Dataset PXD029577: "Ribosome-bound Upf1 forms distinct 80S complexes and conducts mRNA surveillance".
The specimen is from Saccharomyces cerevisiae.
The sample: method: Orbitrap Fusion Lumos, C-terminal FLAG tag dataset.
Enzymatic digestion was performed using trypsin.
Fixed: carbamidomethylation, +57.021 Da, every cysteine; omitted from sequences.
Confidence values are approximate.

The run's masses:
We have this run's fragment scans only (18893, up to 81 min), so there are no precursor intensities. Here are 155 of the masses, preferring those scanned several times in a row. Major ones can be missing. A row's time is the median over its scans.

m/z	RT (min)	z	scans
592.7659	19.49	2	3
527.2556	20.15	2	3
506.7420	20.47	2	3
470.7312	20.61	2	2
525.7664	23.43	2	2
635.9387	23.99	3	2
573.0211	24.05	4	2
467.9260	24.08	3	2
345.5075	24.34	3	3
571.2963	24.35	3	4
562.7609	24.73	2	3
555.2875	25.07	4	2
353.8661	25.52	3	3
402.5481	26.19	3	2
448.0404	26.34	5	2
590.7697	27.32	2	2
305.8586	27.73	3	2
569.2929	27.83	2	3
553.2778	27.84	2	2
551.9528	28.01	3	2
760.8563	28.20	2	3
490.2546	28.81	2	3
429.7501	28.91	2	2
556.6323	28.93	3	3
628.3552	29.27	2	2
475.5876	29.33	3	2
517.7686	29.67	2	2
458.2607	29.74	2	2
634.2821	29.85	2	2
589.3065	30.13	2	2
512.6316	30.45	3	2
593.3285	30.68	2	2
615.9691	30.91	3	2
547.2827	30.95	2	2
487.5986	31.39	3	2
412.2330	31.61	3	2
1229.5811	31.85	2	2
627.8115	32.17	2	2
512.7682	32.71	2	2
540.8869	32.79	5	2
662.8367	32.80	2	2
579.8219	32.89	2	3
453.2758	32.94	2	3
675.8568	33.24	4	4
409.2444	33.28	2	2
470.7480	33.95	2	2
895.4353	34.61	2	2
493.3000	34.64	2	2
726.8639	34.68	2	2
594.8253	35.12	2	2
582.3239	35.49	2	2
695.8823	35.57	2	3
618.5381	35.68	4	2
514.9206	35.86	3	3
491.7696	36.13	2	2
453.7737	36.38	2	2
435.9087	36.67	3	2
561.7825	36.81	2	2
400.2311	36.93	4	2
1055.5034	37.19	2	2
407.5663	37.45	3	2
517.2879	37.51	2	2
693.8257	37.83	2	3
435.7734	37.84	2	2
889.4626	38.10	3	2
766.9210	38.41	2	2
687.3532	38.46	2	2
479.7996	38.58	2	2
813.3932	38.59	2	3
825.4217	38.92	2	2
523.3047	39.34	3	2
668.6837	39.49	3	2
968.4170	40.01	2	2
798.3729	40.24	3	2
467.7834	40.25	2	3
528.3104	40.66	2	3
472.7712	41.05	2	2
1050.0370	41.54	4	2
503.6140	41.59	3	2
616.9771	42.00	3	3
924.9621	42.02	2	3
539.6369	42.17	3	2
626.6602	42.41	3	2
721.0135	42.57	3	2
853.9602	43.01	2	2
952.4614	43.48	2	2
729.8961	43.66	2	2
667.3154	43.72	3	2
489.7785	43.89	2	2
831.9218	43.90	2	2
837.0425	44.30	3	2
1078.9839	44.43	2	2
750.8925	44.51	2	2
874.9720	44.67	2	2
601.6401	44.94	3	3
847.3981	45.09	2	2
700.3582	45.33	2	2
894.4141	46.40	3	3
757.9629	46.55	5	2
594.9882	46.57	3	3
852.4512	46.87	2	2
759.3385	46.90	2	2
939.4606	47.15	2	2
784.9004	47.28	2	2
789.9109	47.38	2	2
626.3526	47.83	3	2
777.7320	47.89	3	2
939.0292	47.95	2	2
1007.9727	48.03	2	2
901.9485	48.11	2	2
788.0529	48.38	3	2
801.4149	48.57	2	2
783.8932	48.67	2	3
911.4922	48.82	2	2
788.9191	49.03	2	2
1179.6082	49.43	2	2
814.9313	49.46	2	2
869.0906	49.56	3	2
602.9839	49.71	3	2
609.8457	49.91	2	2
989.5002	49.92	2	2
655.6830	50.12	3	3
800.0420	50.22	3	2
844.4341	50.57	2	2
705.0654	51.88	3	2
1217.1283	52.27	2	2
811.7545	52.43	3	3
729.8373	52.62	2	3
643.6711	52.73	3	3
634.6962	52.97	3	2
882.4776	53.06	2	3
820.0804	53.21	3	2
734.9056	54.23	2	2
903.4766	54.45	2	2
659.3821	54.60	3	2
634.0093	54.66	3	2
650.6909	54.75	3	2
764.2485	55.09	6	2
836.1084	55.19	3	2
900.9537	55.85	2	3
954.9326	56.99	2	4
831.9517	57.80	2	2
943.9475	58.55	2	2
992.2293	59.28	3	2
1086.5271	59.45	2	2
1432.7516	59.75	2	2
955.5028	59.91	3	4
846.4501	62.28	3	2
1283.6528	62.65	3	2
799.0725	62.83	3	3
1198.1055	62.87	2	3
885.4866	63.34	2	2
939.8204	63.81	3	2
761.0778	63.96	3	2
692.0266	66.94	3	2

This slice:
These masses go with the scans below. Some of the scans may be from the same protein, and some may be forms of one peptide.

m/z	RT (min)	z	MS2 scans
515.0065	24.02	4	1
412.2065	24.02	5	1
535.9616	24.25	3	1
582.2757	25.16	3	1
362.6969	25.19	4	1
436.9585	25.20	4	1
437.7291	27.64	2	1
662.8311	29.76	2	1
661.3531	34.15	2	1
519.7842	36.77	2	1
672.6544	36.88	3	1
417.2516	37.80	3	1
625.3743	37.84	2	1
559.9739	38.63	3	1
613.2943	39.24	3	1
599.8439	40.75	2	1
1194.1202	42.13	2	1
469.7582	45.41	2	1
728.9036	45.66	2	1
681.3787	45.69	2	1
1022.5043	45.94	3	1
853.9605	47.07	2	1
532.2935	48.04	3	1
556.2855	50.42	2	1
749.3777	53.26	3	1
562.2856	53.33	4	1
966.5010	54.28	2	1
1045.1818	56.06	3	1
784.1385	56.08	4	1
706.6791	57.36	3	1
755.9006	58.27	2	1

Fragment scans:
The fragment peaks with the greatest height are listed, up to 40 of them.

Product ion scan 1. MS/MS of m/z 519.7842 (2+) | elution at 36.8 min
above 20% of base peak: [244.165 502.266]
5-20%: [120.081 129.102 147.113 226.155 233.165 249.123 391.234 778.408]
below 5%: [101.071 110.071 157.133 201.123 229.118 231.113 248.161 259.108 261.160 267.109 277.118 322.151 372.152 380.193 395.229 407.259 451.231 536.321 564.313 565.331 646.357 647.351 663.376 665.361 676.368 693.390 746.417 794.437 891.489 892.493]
Putative IDs:
1) FIDQQFLK | secure, 99%
Protein: Minichromosome maintenance protein 5 (MCM5, P29496)
Fragment ions: 101.071 imm. Q | 120.081 imm. F | 129.102 y1-H2O | 147.113 y1 | 233.165 a2 | 261.160 b2 | 407.259 y3 | 646.357 y5-NH3 | 663.376 y5 | 778.408 y6 | 891.489 y7 | 892.493 y7 isotope
Another precursor seems to contribute: ALEHITVTQGIFTK [z=3] - 248.161 y2 | 395.229 y3 | 451.231 b4 | 564.313 b5 | 565.331 y5 | 665.361 b6 | 693.390 y6 | 794.437 y7

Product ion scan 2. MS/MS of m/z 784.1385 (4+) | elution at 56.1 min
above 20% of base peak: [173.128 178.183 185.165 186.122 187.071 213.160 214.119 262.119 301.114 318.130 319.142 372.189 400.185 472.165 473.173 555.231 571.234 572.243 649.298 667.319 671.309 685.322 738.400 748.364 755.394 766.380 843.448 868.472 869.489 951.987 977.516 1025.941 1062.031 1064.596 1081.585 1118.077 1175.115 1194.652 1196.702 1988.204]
Putative IDs:
1) GENVVSSLGNFQSETFNELNVITTDYKK | probable, 90%
Protein: Ribosome biogenesis protein NSA1 (NSA1, P53136)
Fragment ions: 187.071 b2 | 301.114 b3 | 318.130 internal SET | 319.142 internal GNF | 372.189 a4 | 400.185 b4 | 755.394 y6 | 843.448 y14++ | 868.472 y7 | 1081.585 y9 | 1194.652 y10

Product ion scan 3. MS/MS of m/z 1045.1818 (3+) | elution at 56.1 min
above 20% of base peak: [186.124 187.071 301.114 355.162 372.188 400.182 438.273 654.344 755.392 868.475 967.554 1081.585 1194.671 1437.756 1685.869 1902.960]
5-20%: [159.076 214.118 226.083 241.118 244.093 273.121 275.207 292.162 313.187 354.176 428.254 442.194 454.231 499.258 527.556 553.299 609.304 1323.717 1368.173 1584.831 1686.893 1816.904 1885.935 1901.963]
Same neutral mass as scan 2, at another charge and at about the same time. The peaks in common include that scan's b2, b3, b4, y6, y7, y9 and y10.
Putative IDs:
1) GENVVSSLGNFQSETFNELNVITTDYKK | secure, 99%
Protein: Ribosome biogenesis protein NSA1 (NSA1, P53136)
Fragment ions: 159.076 a2 | 186.124 internal NV-CO | 187.071 b2 | 214.118 internal NV | 226.083 internal EN-H2O | 244.093 internal EN | 273.121 a3 | 275.207 y2 | 301.114 b3 | 313.187 internal NVV | 372.188 a4 | 400.182 b4 | 438.273 y3 | 553.299 y4 | 654.344 y5 | 755.392 y6 | 868.475 y7 | 967.554 y8 | 1081.585 y9 | 1194.671 y10 | 1323.717 y11 | 1437.756 y12 | 1584.831 y13 | 1685.869 y14 | 1901.963 y16 | 1902.960 y16 isotope

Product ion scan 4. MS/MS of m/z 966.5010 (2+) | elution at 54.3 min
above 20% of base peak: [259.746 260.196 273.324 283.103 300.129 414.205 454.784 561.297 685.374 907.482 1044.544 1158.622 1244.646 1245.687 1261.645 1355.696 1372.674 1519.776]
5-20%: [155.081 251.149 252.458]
Putative IDs:
1) GNQIFQSLHSFLANDLK | probable, 90%
Protein: UPF0674 endoplasmic reticulum membrane protein YNR021W (YNR021W, P53723)
Fragment ions: 251.149 internal LH | 260.196 y2 | 283.103 b3-NH3 | 300.129 b3 | 907.482 y8 | 1044.544 y9 | 1244.646 y11 | 1355.696 b12-NH3 | 1372.674 b12 | 1519.776 y13

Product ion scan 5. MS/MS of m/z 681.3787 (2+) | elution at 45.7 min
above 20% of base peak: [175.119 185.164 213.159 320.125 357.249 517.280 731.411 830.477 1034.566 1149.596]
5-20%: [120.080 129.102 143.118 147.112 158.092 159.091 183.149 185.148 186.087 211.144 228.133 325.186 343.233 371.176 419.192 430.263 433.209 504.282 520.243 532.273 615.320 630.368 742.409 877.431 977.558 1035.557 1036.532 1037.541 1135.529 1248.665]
Putative IDs:
1) LVDGFVTLCPIK | secure, 99%
Protein: Ribosome biogenesis protein NSA1 (NSA1, P53136)
Fragment ions: 120.080 imm. F | 129.102 y1-H2O | 147.112 y1 | 183.149 internal PI-CO | 185.164 a2 | 211.144 internal PI | 213.159 b2 | 320.125 internal DGF | 357.249 y3 | 371.176 internal LCP | 419.192 internal VDGF | 504.282 a5 | 517.280 y4 | 532.273 b5 | 630.368 y5 | 731.411 y6 | 830.477 y7 | 977.558 y8 | 1034.566 y9 | 1149.596 y10 | 1248.665 y11

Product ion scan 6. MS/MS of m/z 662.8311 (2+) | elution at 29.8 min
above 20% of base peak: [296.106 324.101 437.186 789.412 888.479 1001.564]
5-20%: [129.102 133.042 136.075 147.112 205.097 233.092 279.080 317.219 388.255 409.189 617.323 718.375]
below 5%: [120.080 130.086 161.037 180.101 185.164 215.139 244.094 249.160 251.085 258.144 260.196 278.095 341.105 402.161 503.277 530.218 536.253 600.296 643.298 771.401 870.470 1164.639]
Putative IDs:
1) CYIVATNDAGLK | secure, 99%
Protein: rRNA-processing protein FCF1 (FCF1, Q05498)
Fragment ions: 129.102 y1-H2O | 130.086 y1-NH3 | 133.042 a1 | 136.075 imm. Y | 147.112 y1 | 244.094 internal DAG | 260.196 y2 | 296.106 a2 | 317.219 y3 | 324.101 b2 | 388.255 y4 | 402.161 internal ATND | 409.189 a3 | 437.186 b3 | 503.277 y5 | 536.253 b4 | 600.296 y6-NH3 | 617.323 y6 | 718.375 y7 | 771.401 y8-H2O | 789.412 y8 | 870.470 y9-H2O | 888.479 y9 | 1001.564 y10 | 1164.639 y11

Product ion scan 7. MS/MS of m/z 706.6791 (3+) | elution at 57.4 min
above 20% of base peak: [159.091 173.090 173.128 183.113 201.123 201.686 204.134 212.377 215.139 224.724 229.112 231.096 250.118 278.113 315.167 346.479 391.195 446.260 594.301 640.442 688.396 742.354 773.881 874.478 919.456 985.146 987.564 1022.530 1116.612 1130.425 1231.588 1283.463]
Putative IDs:
1) VTELEEDADELWNKLEGK | probable, 90%
Protein: Ribosome biogenesis protein NSA1 (NSA1, P53136)
Fragment ions: 159.091 imm. W | 173.128 a2 | 183.113 b2-H2O | 201.123 b2 | 204.134 y2 | 315.167 y3-H2O | 446.260 y4 | 688.396 y6 | 773.881 y13++ | 874.478 y7 | 987.564 y8 | 1116.612 y9

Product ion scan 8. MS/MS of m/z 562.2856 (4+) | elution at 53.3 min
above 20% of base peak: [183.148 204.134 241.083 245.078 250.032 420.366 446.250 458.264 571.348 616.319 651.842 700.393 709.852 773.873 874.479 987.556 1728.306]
Relative to scan 7, the neutral mass is about 128.10 Da heavier. The peaks in common include scan 7's y2, y7, y8 and y13++.
Putative IDs:
1) KVTELEEDADELWNKLEGK | probable, 90%
Protein: Ribosome biogenesis protein NSA1 (NSA1, P53136)
Fragment ions: 204.134 y2 | 245.078 internal ED | 458.264 b4 | 571.348 b5 | 616.319 y10++ | 651.842 y11++ | 700.393 b6 | 773.873 y13++ | 874.479 y7 | 987.556 y8

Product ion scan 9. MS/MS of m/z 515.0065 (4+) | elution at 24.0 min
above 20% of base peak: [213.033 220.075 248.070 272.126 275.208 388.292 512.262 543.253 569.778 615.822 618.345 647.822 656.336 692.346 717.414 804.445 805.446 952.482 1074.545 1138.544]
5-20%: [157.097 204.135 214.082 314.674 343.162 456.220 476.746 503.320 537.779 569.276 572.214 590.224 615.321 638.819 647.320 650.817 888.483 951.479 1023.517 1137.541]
Putative IDs:
1) VGRDDITGSSTYIHVHDGK | probable, 90%
Protein: Ribosome biogenesis protein NSA1 (NSA1, P53136)
Fragment ions: 157.097 b2 | 204.135 y2 | 456.220 y4 | 543.253 b5 | 650.817 y12++ | 656.336 b6 | 692.346 y6

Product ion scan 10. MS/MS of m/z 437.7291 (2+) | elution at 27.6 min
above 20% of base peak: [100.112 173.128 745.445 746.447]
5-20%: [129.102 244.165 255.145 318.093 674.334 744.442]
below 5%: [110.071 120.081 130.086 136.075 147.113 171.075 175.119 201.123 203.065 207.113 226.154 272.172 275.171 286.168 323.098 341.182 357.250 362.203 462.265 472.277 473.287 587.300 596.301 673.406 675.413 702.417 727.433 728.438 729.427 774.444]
Putative IDs:
1) SLSDDLPK | secure, 99%
Protein: Ribosome biogenesis protein NSA1 (NSA1, P53136)
Fragment ions: 129.102 y1-H2O | 130.086 y1-NH3 | 147.113 y1 | 173.128 a2 | 201.123 b2 | 226.154 y2-H2O | 244.165 y2 | 318.093 internal SDD | 357.250 y3 | 472.277 y4 | 587.300 y5 | 674.334 y6

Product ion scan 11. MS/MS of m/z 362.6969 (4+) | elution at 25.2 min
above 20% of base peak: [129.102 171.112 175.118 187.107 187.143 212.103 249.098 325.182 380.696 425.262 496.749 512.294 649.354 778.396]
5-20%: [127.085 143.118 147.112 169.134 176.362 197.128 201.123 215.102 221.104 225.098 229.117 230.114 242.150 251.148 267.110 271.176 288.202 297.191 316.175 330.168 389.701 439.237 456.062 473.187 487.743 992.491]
Putative IDs:
1) LGATIDVEHSHLR | secure, 99%
Protein: GTP-binding protein GTR1 (GTR1, Q00582)
Fragment ions: 143.118 a2 | 171.112 b2 | 175.118 y1 | 187.107 internal DV-CO | 201.123 internal ID-CO | 212.103 internal GAT-H2O | 215.102 internal DV | 225.098 internal HS | 229.117 internal ID | 230.114 internal GAT | 242.150 b3 | 249.098 internal EH-H2O | 251.148 internal HL | 267.110 internal EH | 271.176 y2-NH3 | 288.202 y2 | 316.175 y5-H2O++ | 325.182 y5++ | 330.168 internal TID | 380.696 y6-H2O++ | 389.701 y6++ | 425.262 y3 | 439.237 y7++ | 487.743 y8-H2O++ | 496.749 y8++ | 512.294 y4 | 649.354 y5 | 778.396 y6 | 992.491 y8

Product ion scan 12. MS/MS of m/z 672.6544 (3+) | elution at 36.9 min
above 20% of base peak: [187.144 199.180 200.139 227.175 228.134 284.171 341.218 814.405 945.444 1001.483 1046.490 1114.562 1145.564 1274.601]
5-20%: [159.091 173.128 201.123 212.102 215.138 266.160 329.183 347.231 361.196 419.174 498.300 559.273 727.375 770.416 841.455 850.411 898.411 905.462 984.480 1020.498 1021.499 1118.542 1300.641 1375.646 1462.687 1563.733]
Putative IDs:
1) TLGADEEWICATQGHSIK | probable, 90%
Protein: tRNA 2'-phosphotransferase (TPT1, Q12272)
Fragment ions: 159.091 imm. W | 187.144 a2 | 215.138 b2 | 347.231 y3 | 770.416 y7 | 841.455 y8 | 1001.483 y9 | 1114.562 y10 | 1300.641 y11
Another precursor seems to contribute: IINLTSTEVTMSNDTIHK [z=3] - 227.175 b2 | 284.171 y2 | 341.218 b3 | 498.300 y4 | 727.375 y6 | 814.405 y7 | 945.444 y8 | 1046.490 y9 | 1145.564 y10 | 1274.601 y11 | 1375.646 y12 | 1462.687 y13 | 1563.733 y14

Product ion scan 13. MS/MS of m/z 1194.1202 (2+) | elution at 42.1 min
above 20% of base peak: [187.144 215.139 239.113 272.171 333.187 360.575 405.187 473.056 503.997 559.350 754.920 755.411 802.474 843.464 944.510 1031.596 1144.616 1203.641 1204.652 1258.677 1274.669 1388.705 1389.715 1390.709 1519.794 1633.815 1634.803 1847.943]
Putative IDs:
1) HTTSITINNFNSITGNTVSLPR | probable, 90%
Protein: Minichromosome maintenance protein 5 (MCM5, P29496)
Fragment ions: 239.113 b2 | 272.171 y2 | 843.464 y8 | 944.510 y9 | 1144.616 y11 | 1258.677 y12 | 1388.705 y13-NH3 | 1389.715 y13-NH3 isotope | 1390.709 y13-NH3 2nd isotope | 1519.794 y14 | 1633.815 y15 | 1847.943 y17

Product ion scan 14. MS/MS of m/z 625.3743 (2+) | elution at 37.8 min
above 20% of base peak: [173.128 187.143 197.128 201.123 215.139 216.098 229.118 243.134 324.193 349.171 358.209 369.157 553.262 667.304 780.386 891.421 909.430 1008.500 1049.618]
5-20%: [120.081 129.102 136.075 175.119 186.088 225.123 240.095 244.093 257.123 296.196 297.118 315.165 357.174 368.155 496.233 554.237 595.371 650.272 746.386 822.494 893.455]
Putative IDs:
1) SINLNLHLVAR | secure, 99%
Protein: UPF0674 endoplasmic reticulum membrane protein YNR021W (YNR021W, P53723)
Fragment ions: 173.128 a2 | 175.119 y1 | 201.123 b2 | 315.165 b3 | 595.371 y5 | 822.494 y7 | 1049.618 y9
Another precursor seems to contribute: ELVELNGFSDK [z=2] - 243.134 b2 | 349.171 y3 | 553.262 y5 | 667.304 y6 | 780.386 y7 | 909.430 y8 | 1008.500 y9

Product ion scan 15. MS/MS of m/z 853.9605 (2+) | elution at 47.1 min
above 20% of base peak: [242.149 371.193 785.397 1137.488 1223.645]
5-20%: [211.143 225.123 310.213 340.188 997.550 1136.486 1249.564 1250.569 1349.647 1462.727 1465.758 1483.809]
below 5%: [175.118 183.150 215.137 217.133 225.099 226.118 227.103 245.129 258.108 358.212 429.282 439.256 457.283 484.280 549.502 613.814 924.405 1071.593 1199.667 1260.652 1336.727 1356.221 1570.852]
Putative IDs:
1) LQEIPELVPVGEMPR | probable, 90%
Protein: Minichromosome maintenance protein 5 (MCM5, P29496)
Fragment ions: 175.118 y1 | 183.150 internal IP-CO | 211.143 internal IP | 225.123 b2-NH3 | 227.103 internal PE | 242.149 b2 | 258.108 internal QE | 310.213 internal LVP | 340.188 internal EIP | 371.193 b3 | 439.256 internal PELV | 484.280 b4 | 785.397 y7 | 997.550 y9 | 1223.645 y11 | 1336.727 y12 | 1465.758 y13

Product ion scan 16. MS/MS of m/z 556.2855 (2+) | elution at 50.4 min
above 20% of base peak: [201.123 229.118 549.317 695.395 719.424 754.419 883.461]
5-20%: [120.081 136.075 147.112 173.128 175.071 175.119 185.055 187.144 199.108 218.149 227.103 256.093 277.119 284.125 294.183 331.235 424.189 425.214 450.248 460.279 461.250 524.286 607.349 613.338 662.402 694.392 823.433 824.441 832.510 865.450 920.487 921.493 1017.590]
Putative IDs:
1) DLEFFELAK | secure, 99%
Protein: Protein N-terminal and lysine N-methyltransferase EFM7 (NNT1, Q05874)
Fragment ions: 120.081 imm. F | 147.112 y1 | 201.123 a2 | 218.149 y2 | 229.118 b2 | 277.119 internal EF | 331.235 y3 | 424.189 internal EFF | 460.279 y4 | 607.349 y5 | 754.419 y6 | 865.450 y7-H2O | 883.461 y7

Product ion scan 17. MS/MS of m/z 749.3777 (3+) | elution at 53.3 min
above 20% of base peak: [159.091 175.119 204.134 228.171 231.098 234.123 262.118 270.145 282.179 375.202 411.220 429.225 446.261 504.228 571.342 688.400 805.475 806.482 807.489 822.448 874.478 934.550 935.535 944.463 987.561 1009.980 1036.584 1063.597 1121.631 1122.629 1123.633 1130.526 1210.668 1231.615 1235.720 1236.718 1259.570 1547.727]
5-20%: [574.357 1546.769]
Same neutral mass as scan 8, in a different charge state and at about the same time. The peaks in common include that scan's b5, y2, y7 and y8.
Putative IDs:
1) KVTELEEDADELWNKLEGK | secure, 99%
Protein: Ribosome biogenesis protein NSA1 (NSA1, P53136)
Fragment ions: 159.091 imm. W | 204.134 y2 | 228.171 b2 | 429.225 y7-NH3++ | 446.261 y4 | 571.342 b5 | 574.357 y5 | 688.400 y6 | 874.478 y7 | 944.463 b8 | 987.561 y8 | 1009.980 y17++ | 1130.526 b10 | 1231.615 y10 | 1259.570 b11

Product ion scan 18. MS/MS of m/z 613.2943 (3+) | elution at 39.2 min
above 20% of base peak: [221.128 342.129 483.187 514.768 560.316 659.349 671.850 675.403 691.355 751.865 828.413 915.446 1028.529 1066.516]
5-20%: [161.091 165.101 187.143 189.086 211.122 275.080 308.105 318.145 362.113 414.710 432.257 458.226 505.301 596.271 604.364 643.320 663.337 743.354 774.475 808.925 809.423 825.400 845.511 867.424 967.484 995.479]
Putative IDs:
1) STFCNSIISHMQTVGR | secure, 99%
Protein: GPN-loop GTPase 3 (GPN3, Q06543)
Fragment ions: 161.091 a2 | 189.086 b2 | 275.080 internal CN | 308.105 internal FC | 318.145 b3-H2O | 362.113 internal CNS | 414.710 y7++ | 432.257 y4 | 458.226 y8++ | 514.768 y9++ | 560.316 y5 | 663.337 y12-NH3++ | 671.850 y12++ | 691.355 y6 | 743.354 y13-NH3++ | 751.865 y13++ | 825.400 y14++ | 828.413 y7 | 915.446 y8 | 1028.529 y9

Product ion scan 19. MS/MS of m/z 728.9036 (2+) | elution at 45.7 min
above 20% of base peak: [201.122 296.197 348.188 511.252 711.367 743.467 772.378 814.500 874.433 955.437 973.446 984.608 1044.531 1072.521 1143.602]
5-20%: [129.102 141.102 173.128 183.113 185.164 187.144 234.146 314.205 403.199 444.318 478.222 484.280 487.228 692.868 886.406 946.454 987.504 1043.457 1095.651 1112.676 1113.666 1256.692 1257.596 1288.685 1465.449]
Putative IDs:
1) VTIVGIYSIYNSK | secure, 99%
Protein: Minichromosome maintenance protein 5 (MCM5, P29496)
Fragment ions: 129.102 y1-H2O | 173.128 a2 | 183.113 b2-H2O | 201.122 b2 | 234.146 y2 | 296.197 b3-H2O | 314.205 b3 | 348.188 y3 | 511.252 y4 | 711.367 y6 | 874.433 y7 | 987.504 y8 | 1044.531 y9 | 1143.602 y10 | 1256.692 y11
Another precursor seems to contribute: RPQFGADNSVQGIAGIELLAK [z=3] - 444.318 y4 | 743.467 y7 | 772.378 b7 | 814.500 y8 | 973.446 b9 | 984.608 y10 | 1072.521 b10 | 1257.596 b12

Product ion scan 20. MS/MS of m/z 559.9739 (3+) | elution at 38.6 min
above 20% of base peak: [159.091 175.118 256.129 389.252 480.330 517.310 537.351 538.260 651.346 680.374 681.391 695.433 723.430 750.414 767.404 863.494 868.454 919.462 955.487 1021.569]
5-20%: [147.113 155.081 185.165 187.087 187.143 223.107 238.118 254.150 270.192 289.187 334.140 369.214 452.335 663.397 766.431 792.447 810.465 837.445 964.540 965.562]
Putative IDs:
1) RLPIGWSTSYQTLR | secure, 99%
Protein: Minichromosome maintenance protein 5 (MCM5, P29496)
Fragment ions: 159.091 imm. W | 175.118 y1 | 270.192 b2 | 389.252 y3 | 452.335 a4 | 480.330 b4 | 517.310 y4 | 537.351 b5 | 680.374 y5 | 695.433 a6 | 723.430 b6 | 767.404 y6 | 792.447 b7-H2O | 810.465 b7 | 868.454 y7 | 955.487 y8

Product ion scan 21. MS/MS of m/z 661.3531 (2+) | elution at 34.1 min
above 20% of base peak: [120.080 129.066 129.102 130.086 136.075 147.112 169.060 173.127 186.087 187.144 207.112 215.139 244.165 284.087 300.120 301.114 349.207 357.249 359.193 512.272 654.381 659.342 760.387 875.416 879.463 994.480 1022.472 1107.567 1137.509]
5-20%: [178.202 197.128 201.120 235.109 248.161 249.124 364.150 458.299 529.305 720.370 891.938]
Putative IDs:
1) LTIDSNGYTPLK | secure, 99%
Protein: tRNA 2'-phosphotransferase (TPT1, Q12272)
Fragment ions: 129.102 y1-H2O | 130.086 y1-NH3 | 136.075 imm. Y | 147.112 y1 | 187.144 a2 | 197.128 b2-H2O | 215.139 b2 | 357.249 y3 | 458.299 y4 | 512.272 b5-H2O | 879.463 y8 | 994.480 y9 | 1107.567 y10

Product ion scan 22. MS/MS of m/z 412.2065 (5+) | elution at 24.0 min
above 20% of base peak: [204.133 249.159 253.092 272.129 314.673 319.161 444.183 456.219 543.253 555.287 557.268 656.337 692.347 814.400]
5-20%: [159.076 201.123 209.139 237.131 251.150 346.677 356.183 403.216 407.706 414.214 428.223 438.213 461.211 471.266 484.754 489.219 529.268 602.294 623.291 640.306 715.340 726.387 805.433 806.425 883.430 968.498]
Same neutral mass as scan 9, in a different charge state and at about the same time. The peaks in common include that scan's b5, b6, y2, y4 and y6.
Putative IDs:
1) VGRDDITGSSTYIHVHDGK | secure, 99%
Protein: Ribosome biogenesis protein NSA1 (NSA1, P53136)
Fragment ions: 159.076 internal TG | 204.133 y2 | 251.150 internal IH | 253.092 internal HD | 272.129 b5++ | 319.161 y3 | 346.677 y6++ | 403.216 y7++ | 407.706 b8++ | 414.214 internal YIH | 428.223 b4 | 438.213 y4-H2O | 444.183 internal GRDD | 456.219 y4 | 484.754 y8++ | 489.219 internal HVHD | 543.253 b5 | 555.287 y5 | 656.337 b6 | 692.347 y6 | 805.433 y7 | 814.400 b8 | 883.430 b9-H2O | 968.498 y8

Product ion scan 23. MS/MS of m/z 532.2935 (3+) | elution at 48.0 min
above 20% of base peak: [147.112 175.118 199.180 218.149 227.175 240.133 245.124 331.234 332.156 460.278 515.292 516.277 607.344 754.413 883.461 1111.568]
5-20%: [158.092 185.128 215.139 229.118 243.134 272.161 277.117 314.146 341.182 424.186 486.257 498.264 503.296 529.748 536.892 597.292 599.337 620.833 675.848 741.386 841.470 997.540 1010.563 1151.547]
Relative to scan 16, the neutral mass is about 483.30 Da heavier. Shared peaks include that scan's y1, y2, y3, y4, y5, y6 and y7.
Putative IDs:
1) LLEKDLEFFELAK | secure, 99%
Protein: Protein N-terminal and lysine N-methyltransferase EFM7 (NNT1, Q05874)
Fragment ions: 147.112 y1 | 185.128 internal LA | 199.180 a2 | 215.139 internal LE-CO | 218.149 y2 | 227.175 b2 | 229.118 internal DL | 243.134 internal LE | 277.117 internal EF | 331.234 y3 | 424.186 internal EFF | 460.278 y4 | 486.257 b8-NH3++ | 599.337 b5 | 607.344 y5 | 675.848 y11-H2O++ | 741.386 y12++ | 754.413 y6 | 841.470 b7 | 883.461 y7 | 1111.568 y9

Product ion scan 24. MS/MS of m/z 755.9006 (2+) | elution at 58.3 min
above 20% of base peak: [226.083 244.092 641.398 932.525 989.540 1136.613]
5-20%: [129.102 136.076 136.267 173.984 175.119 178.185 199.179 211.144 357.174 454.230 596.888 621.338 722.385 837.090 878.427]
Putative IDs:
1) SSSIFGPLTGFLER | probable, 90%
Protein: UPF0674 endoplasmic reticulum membrane protein YNR021W (YNR021W, P53723)
Fragment ions: 175.119 y1 | 211.144 internal PL | 244.092 b3-H2O | 357.174 b4-H2O | 621.338 y5 | 722.385 y6 | 932.525 y8 | 989.540 y9 | 1136.613 y10

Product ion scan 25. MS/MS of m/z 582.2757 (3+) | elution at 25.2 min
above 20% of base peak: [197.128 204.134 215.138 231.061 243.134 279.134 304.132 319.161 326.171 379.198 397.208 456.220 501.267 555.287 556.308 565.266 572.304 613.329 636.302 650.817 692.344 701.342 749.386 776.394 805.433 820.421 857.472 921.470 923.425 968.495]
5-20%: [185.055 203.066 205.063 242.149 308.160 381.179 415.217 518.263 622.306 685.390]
Relative to scan 22, the neutral mass is about 312.19 Da lighter. Recurring here: scan 22's y2, y3, y4, y5, y6, y7 and y8. Moved by the same mass: scan 22's b5 to 231.061 (b2 here).
Putative IDs:
1) DDITGSSTYIHVHDGK | secure, 99%
Protein: Ribosome biogenesis protein NSA1 (NSA1, P53136)
Fragment ions: 203.066 a2 | 204.134 y2 | 231.061 b2 | 319.161 y3 | 456.220 y4 | 555.287 y5 | 622.306 y11++ | 636.302 b12-H2O++ | 650.817 y12++ | 692.344 y6 | 701.342 y13++ | 805.433 y7 | 968.495 y8

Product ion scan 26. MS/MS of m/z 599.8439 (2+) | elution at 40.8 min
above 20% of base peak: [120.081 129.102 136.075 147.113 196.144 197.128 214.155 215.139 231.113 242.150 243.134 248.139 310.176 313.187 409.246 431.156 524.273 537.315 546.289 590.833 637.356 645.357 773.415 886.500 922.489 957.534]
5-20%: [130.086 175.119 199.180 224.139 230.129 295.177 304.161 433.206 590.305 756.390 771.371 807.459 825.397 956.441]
Putative IDs:
1) QLALQVLEER | secure, 99%
Protein: Transmembrane protein 115 homolog (YOL107W, Q12239)
Fragment ions: 175.119 y1 | 214.155 a2 | 215.139 internal LE-CO | 224.139 b2-H2O | 242.150 b2 | 243.134 internal LE | 295.177 b3-H2O | 304.161 y2 | 313.187 b3 | 409.246 b4-NH3 | 433.206 y3 | 546.289 y4 | 590.833 prec-H2O++ | 645.357 y5 | 756.390 y6-NH3 | 773.415 y6 | 886.500 y7 | 957.534 y8

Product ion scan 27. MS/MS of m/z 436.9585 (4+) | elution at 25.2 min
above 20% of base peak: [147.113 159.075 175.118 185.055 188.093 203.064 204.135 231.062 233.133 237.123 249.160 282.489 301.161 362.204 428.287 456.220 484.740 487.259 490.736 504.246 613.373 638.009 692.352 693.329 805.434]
Same neutral mass as scan 25, at another charge and at about the same time. Shared peaks include that scan's b2, y2, y4, y6 and y7.
Putative IDs:
1) DDITGSSTYIHVHDGK | probable, 90%
Protein: Ribosome biogenesis protein NSA1 (NSA1, P53136)
Fragment ions: 147.113 y1 | 203.064 a2 | 204.135 y2 | 231.062 b2 | 456.220 y4 | 692.352 y6 | 805.434 y7

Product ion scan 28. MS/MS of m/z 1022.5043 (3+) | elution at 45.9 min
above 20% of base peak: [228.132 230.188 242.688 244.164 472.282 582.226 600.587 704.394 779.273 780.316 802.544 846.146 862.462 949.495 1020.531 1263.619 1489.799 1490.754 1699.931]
Putative IDs:
1) LFQASTMDAASQDPIGGLNQASGTSLSEIR | uncertain, 60%
Protein: Minichromosome maintenance protein 5 (MCM5, P29496), if the peptide is right
Fragment ions: 228.132 internal LN | 704.394 y6 | 862.462 y8 | 949.495 y9 | 1020.531 y10

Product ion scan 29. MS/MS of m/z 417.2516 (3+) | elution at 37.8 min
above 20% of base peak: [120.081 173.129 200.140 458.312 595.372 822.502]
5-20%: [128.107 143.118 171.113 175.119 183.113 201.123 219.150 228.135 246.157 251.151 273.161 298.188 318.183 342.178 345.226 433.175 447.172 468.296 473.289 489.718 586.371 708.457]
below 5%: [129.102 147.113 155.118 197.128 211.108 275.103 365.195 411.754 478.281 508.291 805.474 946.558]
Same neutral mass as scan 14, in a different charge state and at about the same time. The peaks in common include that scan's b2, y1, y5 and y7.
Putative IDs:
1) SINLNLHLVAR | secure, 99%
Protein: UPF0674 endoplasmic reticulum membrane protein YNR021W (YNR021W, P53723)
Fragment ions: 143.118 internal VA-CO | 171.113 internal VA | 173.129 a2 | 175.119 y1 | 183.113 b2-H2O | 200.140 internal IN-CO | 201.123 b2 | 228.135 internal IN | 246.157 y2 | 251.151 internal LH | 298.188 y5++ | 342.178 internal NLN | 345.226 y3 | 365.195 internal NLH | 411.754 y7++ | 458.312 y4 | 468.296 y8++ | 478.281 internal LNLH | 595.372 y5 | 708.457 y6 | 805.474 y7-NH3 | 822.502 y7

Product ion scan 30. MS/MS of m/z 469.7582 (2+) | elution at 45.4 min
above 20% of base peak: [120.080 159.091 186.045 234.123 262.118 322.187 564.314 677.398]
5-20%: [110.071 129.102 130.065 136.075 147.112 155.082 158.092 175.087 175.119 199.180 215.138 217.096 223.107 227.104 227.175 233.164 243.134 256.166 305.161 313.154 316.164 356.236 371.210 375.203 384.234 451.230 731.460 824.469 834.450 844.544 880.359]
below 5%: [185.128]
Putative IDs:
1) NFILEFR | secure, 99%
Protein: Minichromosome maintenance protein 5 (MCM5, P29496)
Fragment ions: 120.080 imm. F | 158.092 y1-NH3 | 175.119 y1 | 199.180 internal IL-CO | 215.138 internal LE-CO | 227.175 internal IL | 234.123 a2 | 243.134 internal LE | 262.118 b2 | 305.161 y2-NH3 | 322.187 y2 | 375.203 b3 | 451.230 y3 | 564.314 y4 | 677.398 y5 | 824.469 y6

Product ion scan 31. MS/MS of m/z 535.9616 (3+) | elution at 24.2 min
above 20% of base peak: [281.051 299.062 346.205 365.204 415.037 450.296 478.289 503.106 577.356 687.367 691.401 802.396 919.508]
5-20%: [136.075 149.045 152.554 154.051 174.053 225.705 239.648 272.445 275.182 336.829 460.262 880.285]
Putative IDs:
1) RAHIVNLDPAAEATK | probable, 90%
Protein: GPN-loop GTPase 3 (GPN3, Q06543)
Fragment ions: 239.648 b4++ | 346.205 b6++ | 365.204 b3 | 450.296 a4 | 460.262 b8++ | 478.289 b4 | 577.356 b5 | 687.367 y7 | 691.401 b6 | 802.396 y8 | 919.508 b8

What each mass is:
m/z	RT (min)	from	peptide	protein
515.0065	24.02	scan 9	VGRDDITGSSTYIHVHDGK	NSA1
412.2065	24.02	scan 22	VGRDDITGSSTYIHVHDGK	NSA1
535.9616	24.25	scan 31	RAHIVNLDPAAEATK	GPN3
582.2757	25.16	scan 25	DDITGSSTYIHVHDGK	NSA1
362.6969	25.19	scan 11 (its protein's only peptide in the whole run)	LGATIDVEHSHLR	GTR1 (rests on one peptide)
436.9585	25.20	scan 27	DDITGSSTYIHVHDGK	NSA1
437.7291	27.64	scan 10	SLSDDLPK	NSA1
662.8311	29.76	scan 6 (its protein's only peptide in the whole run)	CYIVATNDAGLK	FCF1 (rests on one peptide)
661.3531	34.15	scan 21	LTIDSNGYTPLK	TPT1
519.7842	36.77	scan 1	FIDQQFLK	MCM5
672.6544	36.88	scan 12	TLGADEEWICATQGHSIK	TPT1
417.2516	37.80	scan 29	SINLNLHLVAR	YNR021W
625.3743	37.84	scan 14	SINLNLHLVAR	YNR021W
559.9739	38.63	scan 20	RLPIGWSTSYQTLR	MCM5
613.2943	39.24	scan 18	STFCNSIISHMQTVGR	GPN3
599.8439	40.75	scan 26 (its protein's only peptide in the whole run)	QLALQVLEER	YOL107W (rests on one peptide)
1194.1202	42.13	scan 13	HTTSITINNFNSITGNTVSLPR	MCM5
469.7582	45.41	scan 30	NFILEFR	MCM5
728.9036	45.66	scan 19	VTIVGIYSIYNSK	MCM5
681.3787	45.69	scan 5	LVDGFVTLCPIK	NSA1
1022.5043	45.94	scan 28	LFQASTMDAASQDPIGGLNQASGTSLSEIR (uncertain)	MCM5, if the peptide is right
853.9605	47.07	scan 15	LQEIPELVPVGEMPR	MCM5
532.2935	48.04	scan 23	LLEKDLEFFELAK	NNT1
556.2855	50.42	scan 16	DLEFFELAK	NNT1
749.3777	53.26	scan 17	KVTELEEDADELWNKLEGK	NSA1
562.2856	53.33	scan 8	KVTELEEDADELWNKLEGK	NSA1
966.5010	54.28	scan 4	GNQIFQSLHSFLANDLK	YNR021W
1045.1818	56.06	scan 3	GENVVSSLGNFQSETFNELNVITTDYKK	NSA1
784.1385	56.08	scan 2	GENVVSSLGNFQSETFNELNVITTDYKK	NSA1
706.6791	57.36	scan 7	VTELEEDADELWNKLEGK	NSA1
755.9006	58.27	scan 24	SSSIFGPLTGFLER	YNR021W

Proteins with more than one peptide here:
- Scans 1, 13, 15, 19, 20 and 30: 6 peptides of Minichromosome maintenance protein 5 (MCM5, P29496). These scans cover residues 33-39, 188-209, 250-272, 292-304 and 721-734 of its 775 residues. Scan 28 may belong here too.
- Scans 2, 3, 5, 7, 8, 9, 10, 17, 22, 25 and 27: 7 peptides of Ribosome biogenesis protein NSA1 (NSA1, P53136). These scans cover residues 95-102, 136-147, 313-340, 355-373 and 433-451 of its 463 residues.
- Scans 4, 14, 24 and 29: 3 peptides of UPF0674 endoplasmic reticulum membrane protein YNR021W (YNR021W, P53723). These scans cover residues 2-15, 73-89 and 124-134 of its 404 residues.
- Scans 12 and 21: 2 peptides of tRNA 2'-phosphotransferase (TPT1, Q12272). These scans cover residues 31-42 and 76-93 of its 230 residues.
- Scans 16 and 23: 2 peptides of Protein N-terminal and lysine N-methyltransferase EFM7 (NNT1, Q05874). These scans cover residues 208-220 of its 261 residues.
- Scans 18 and 31: 2 peptides of GPN-loop GTPase 3 (GPN3, Q06543). These scans cover residues 17-47 of its 272 residues.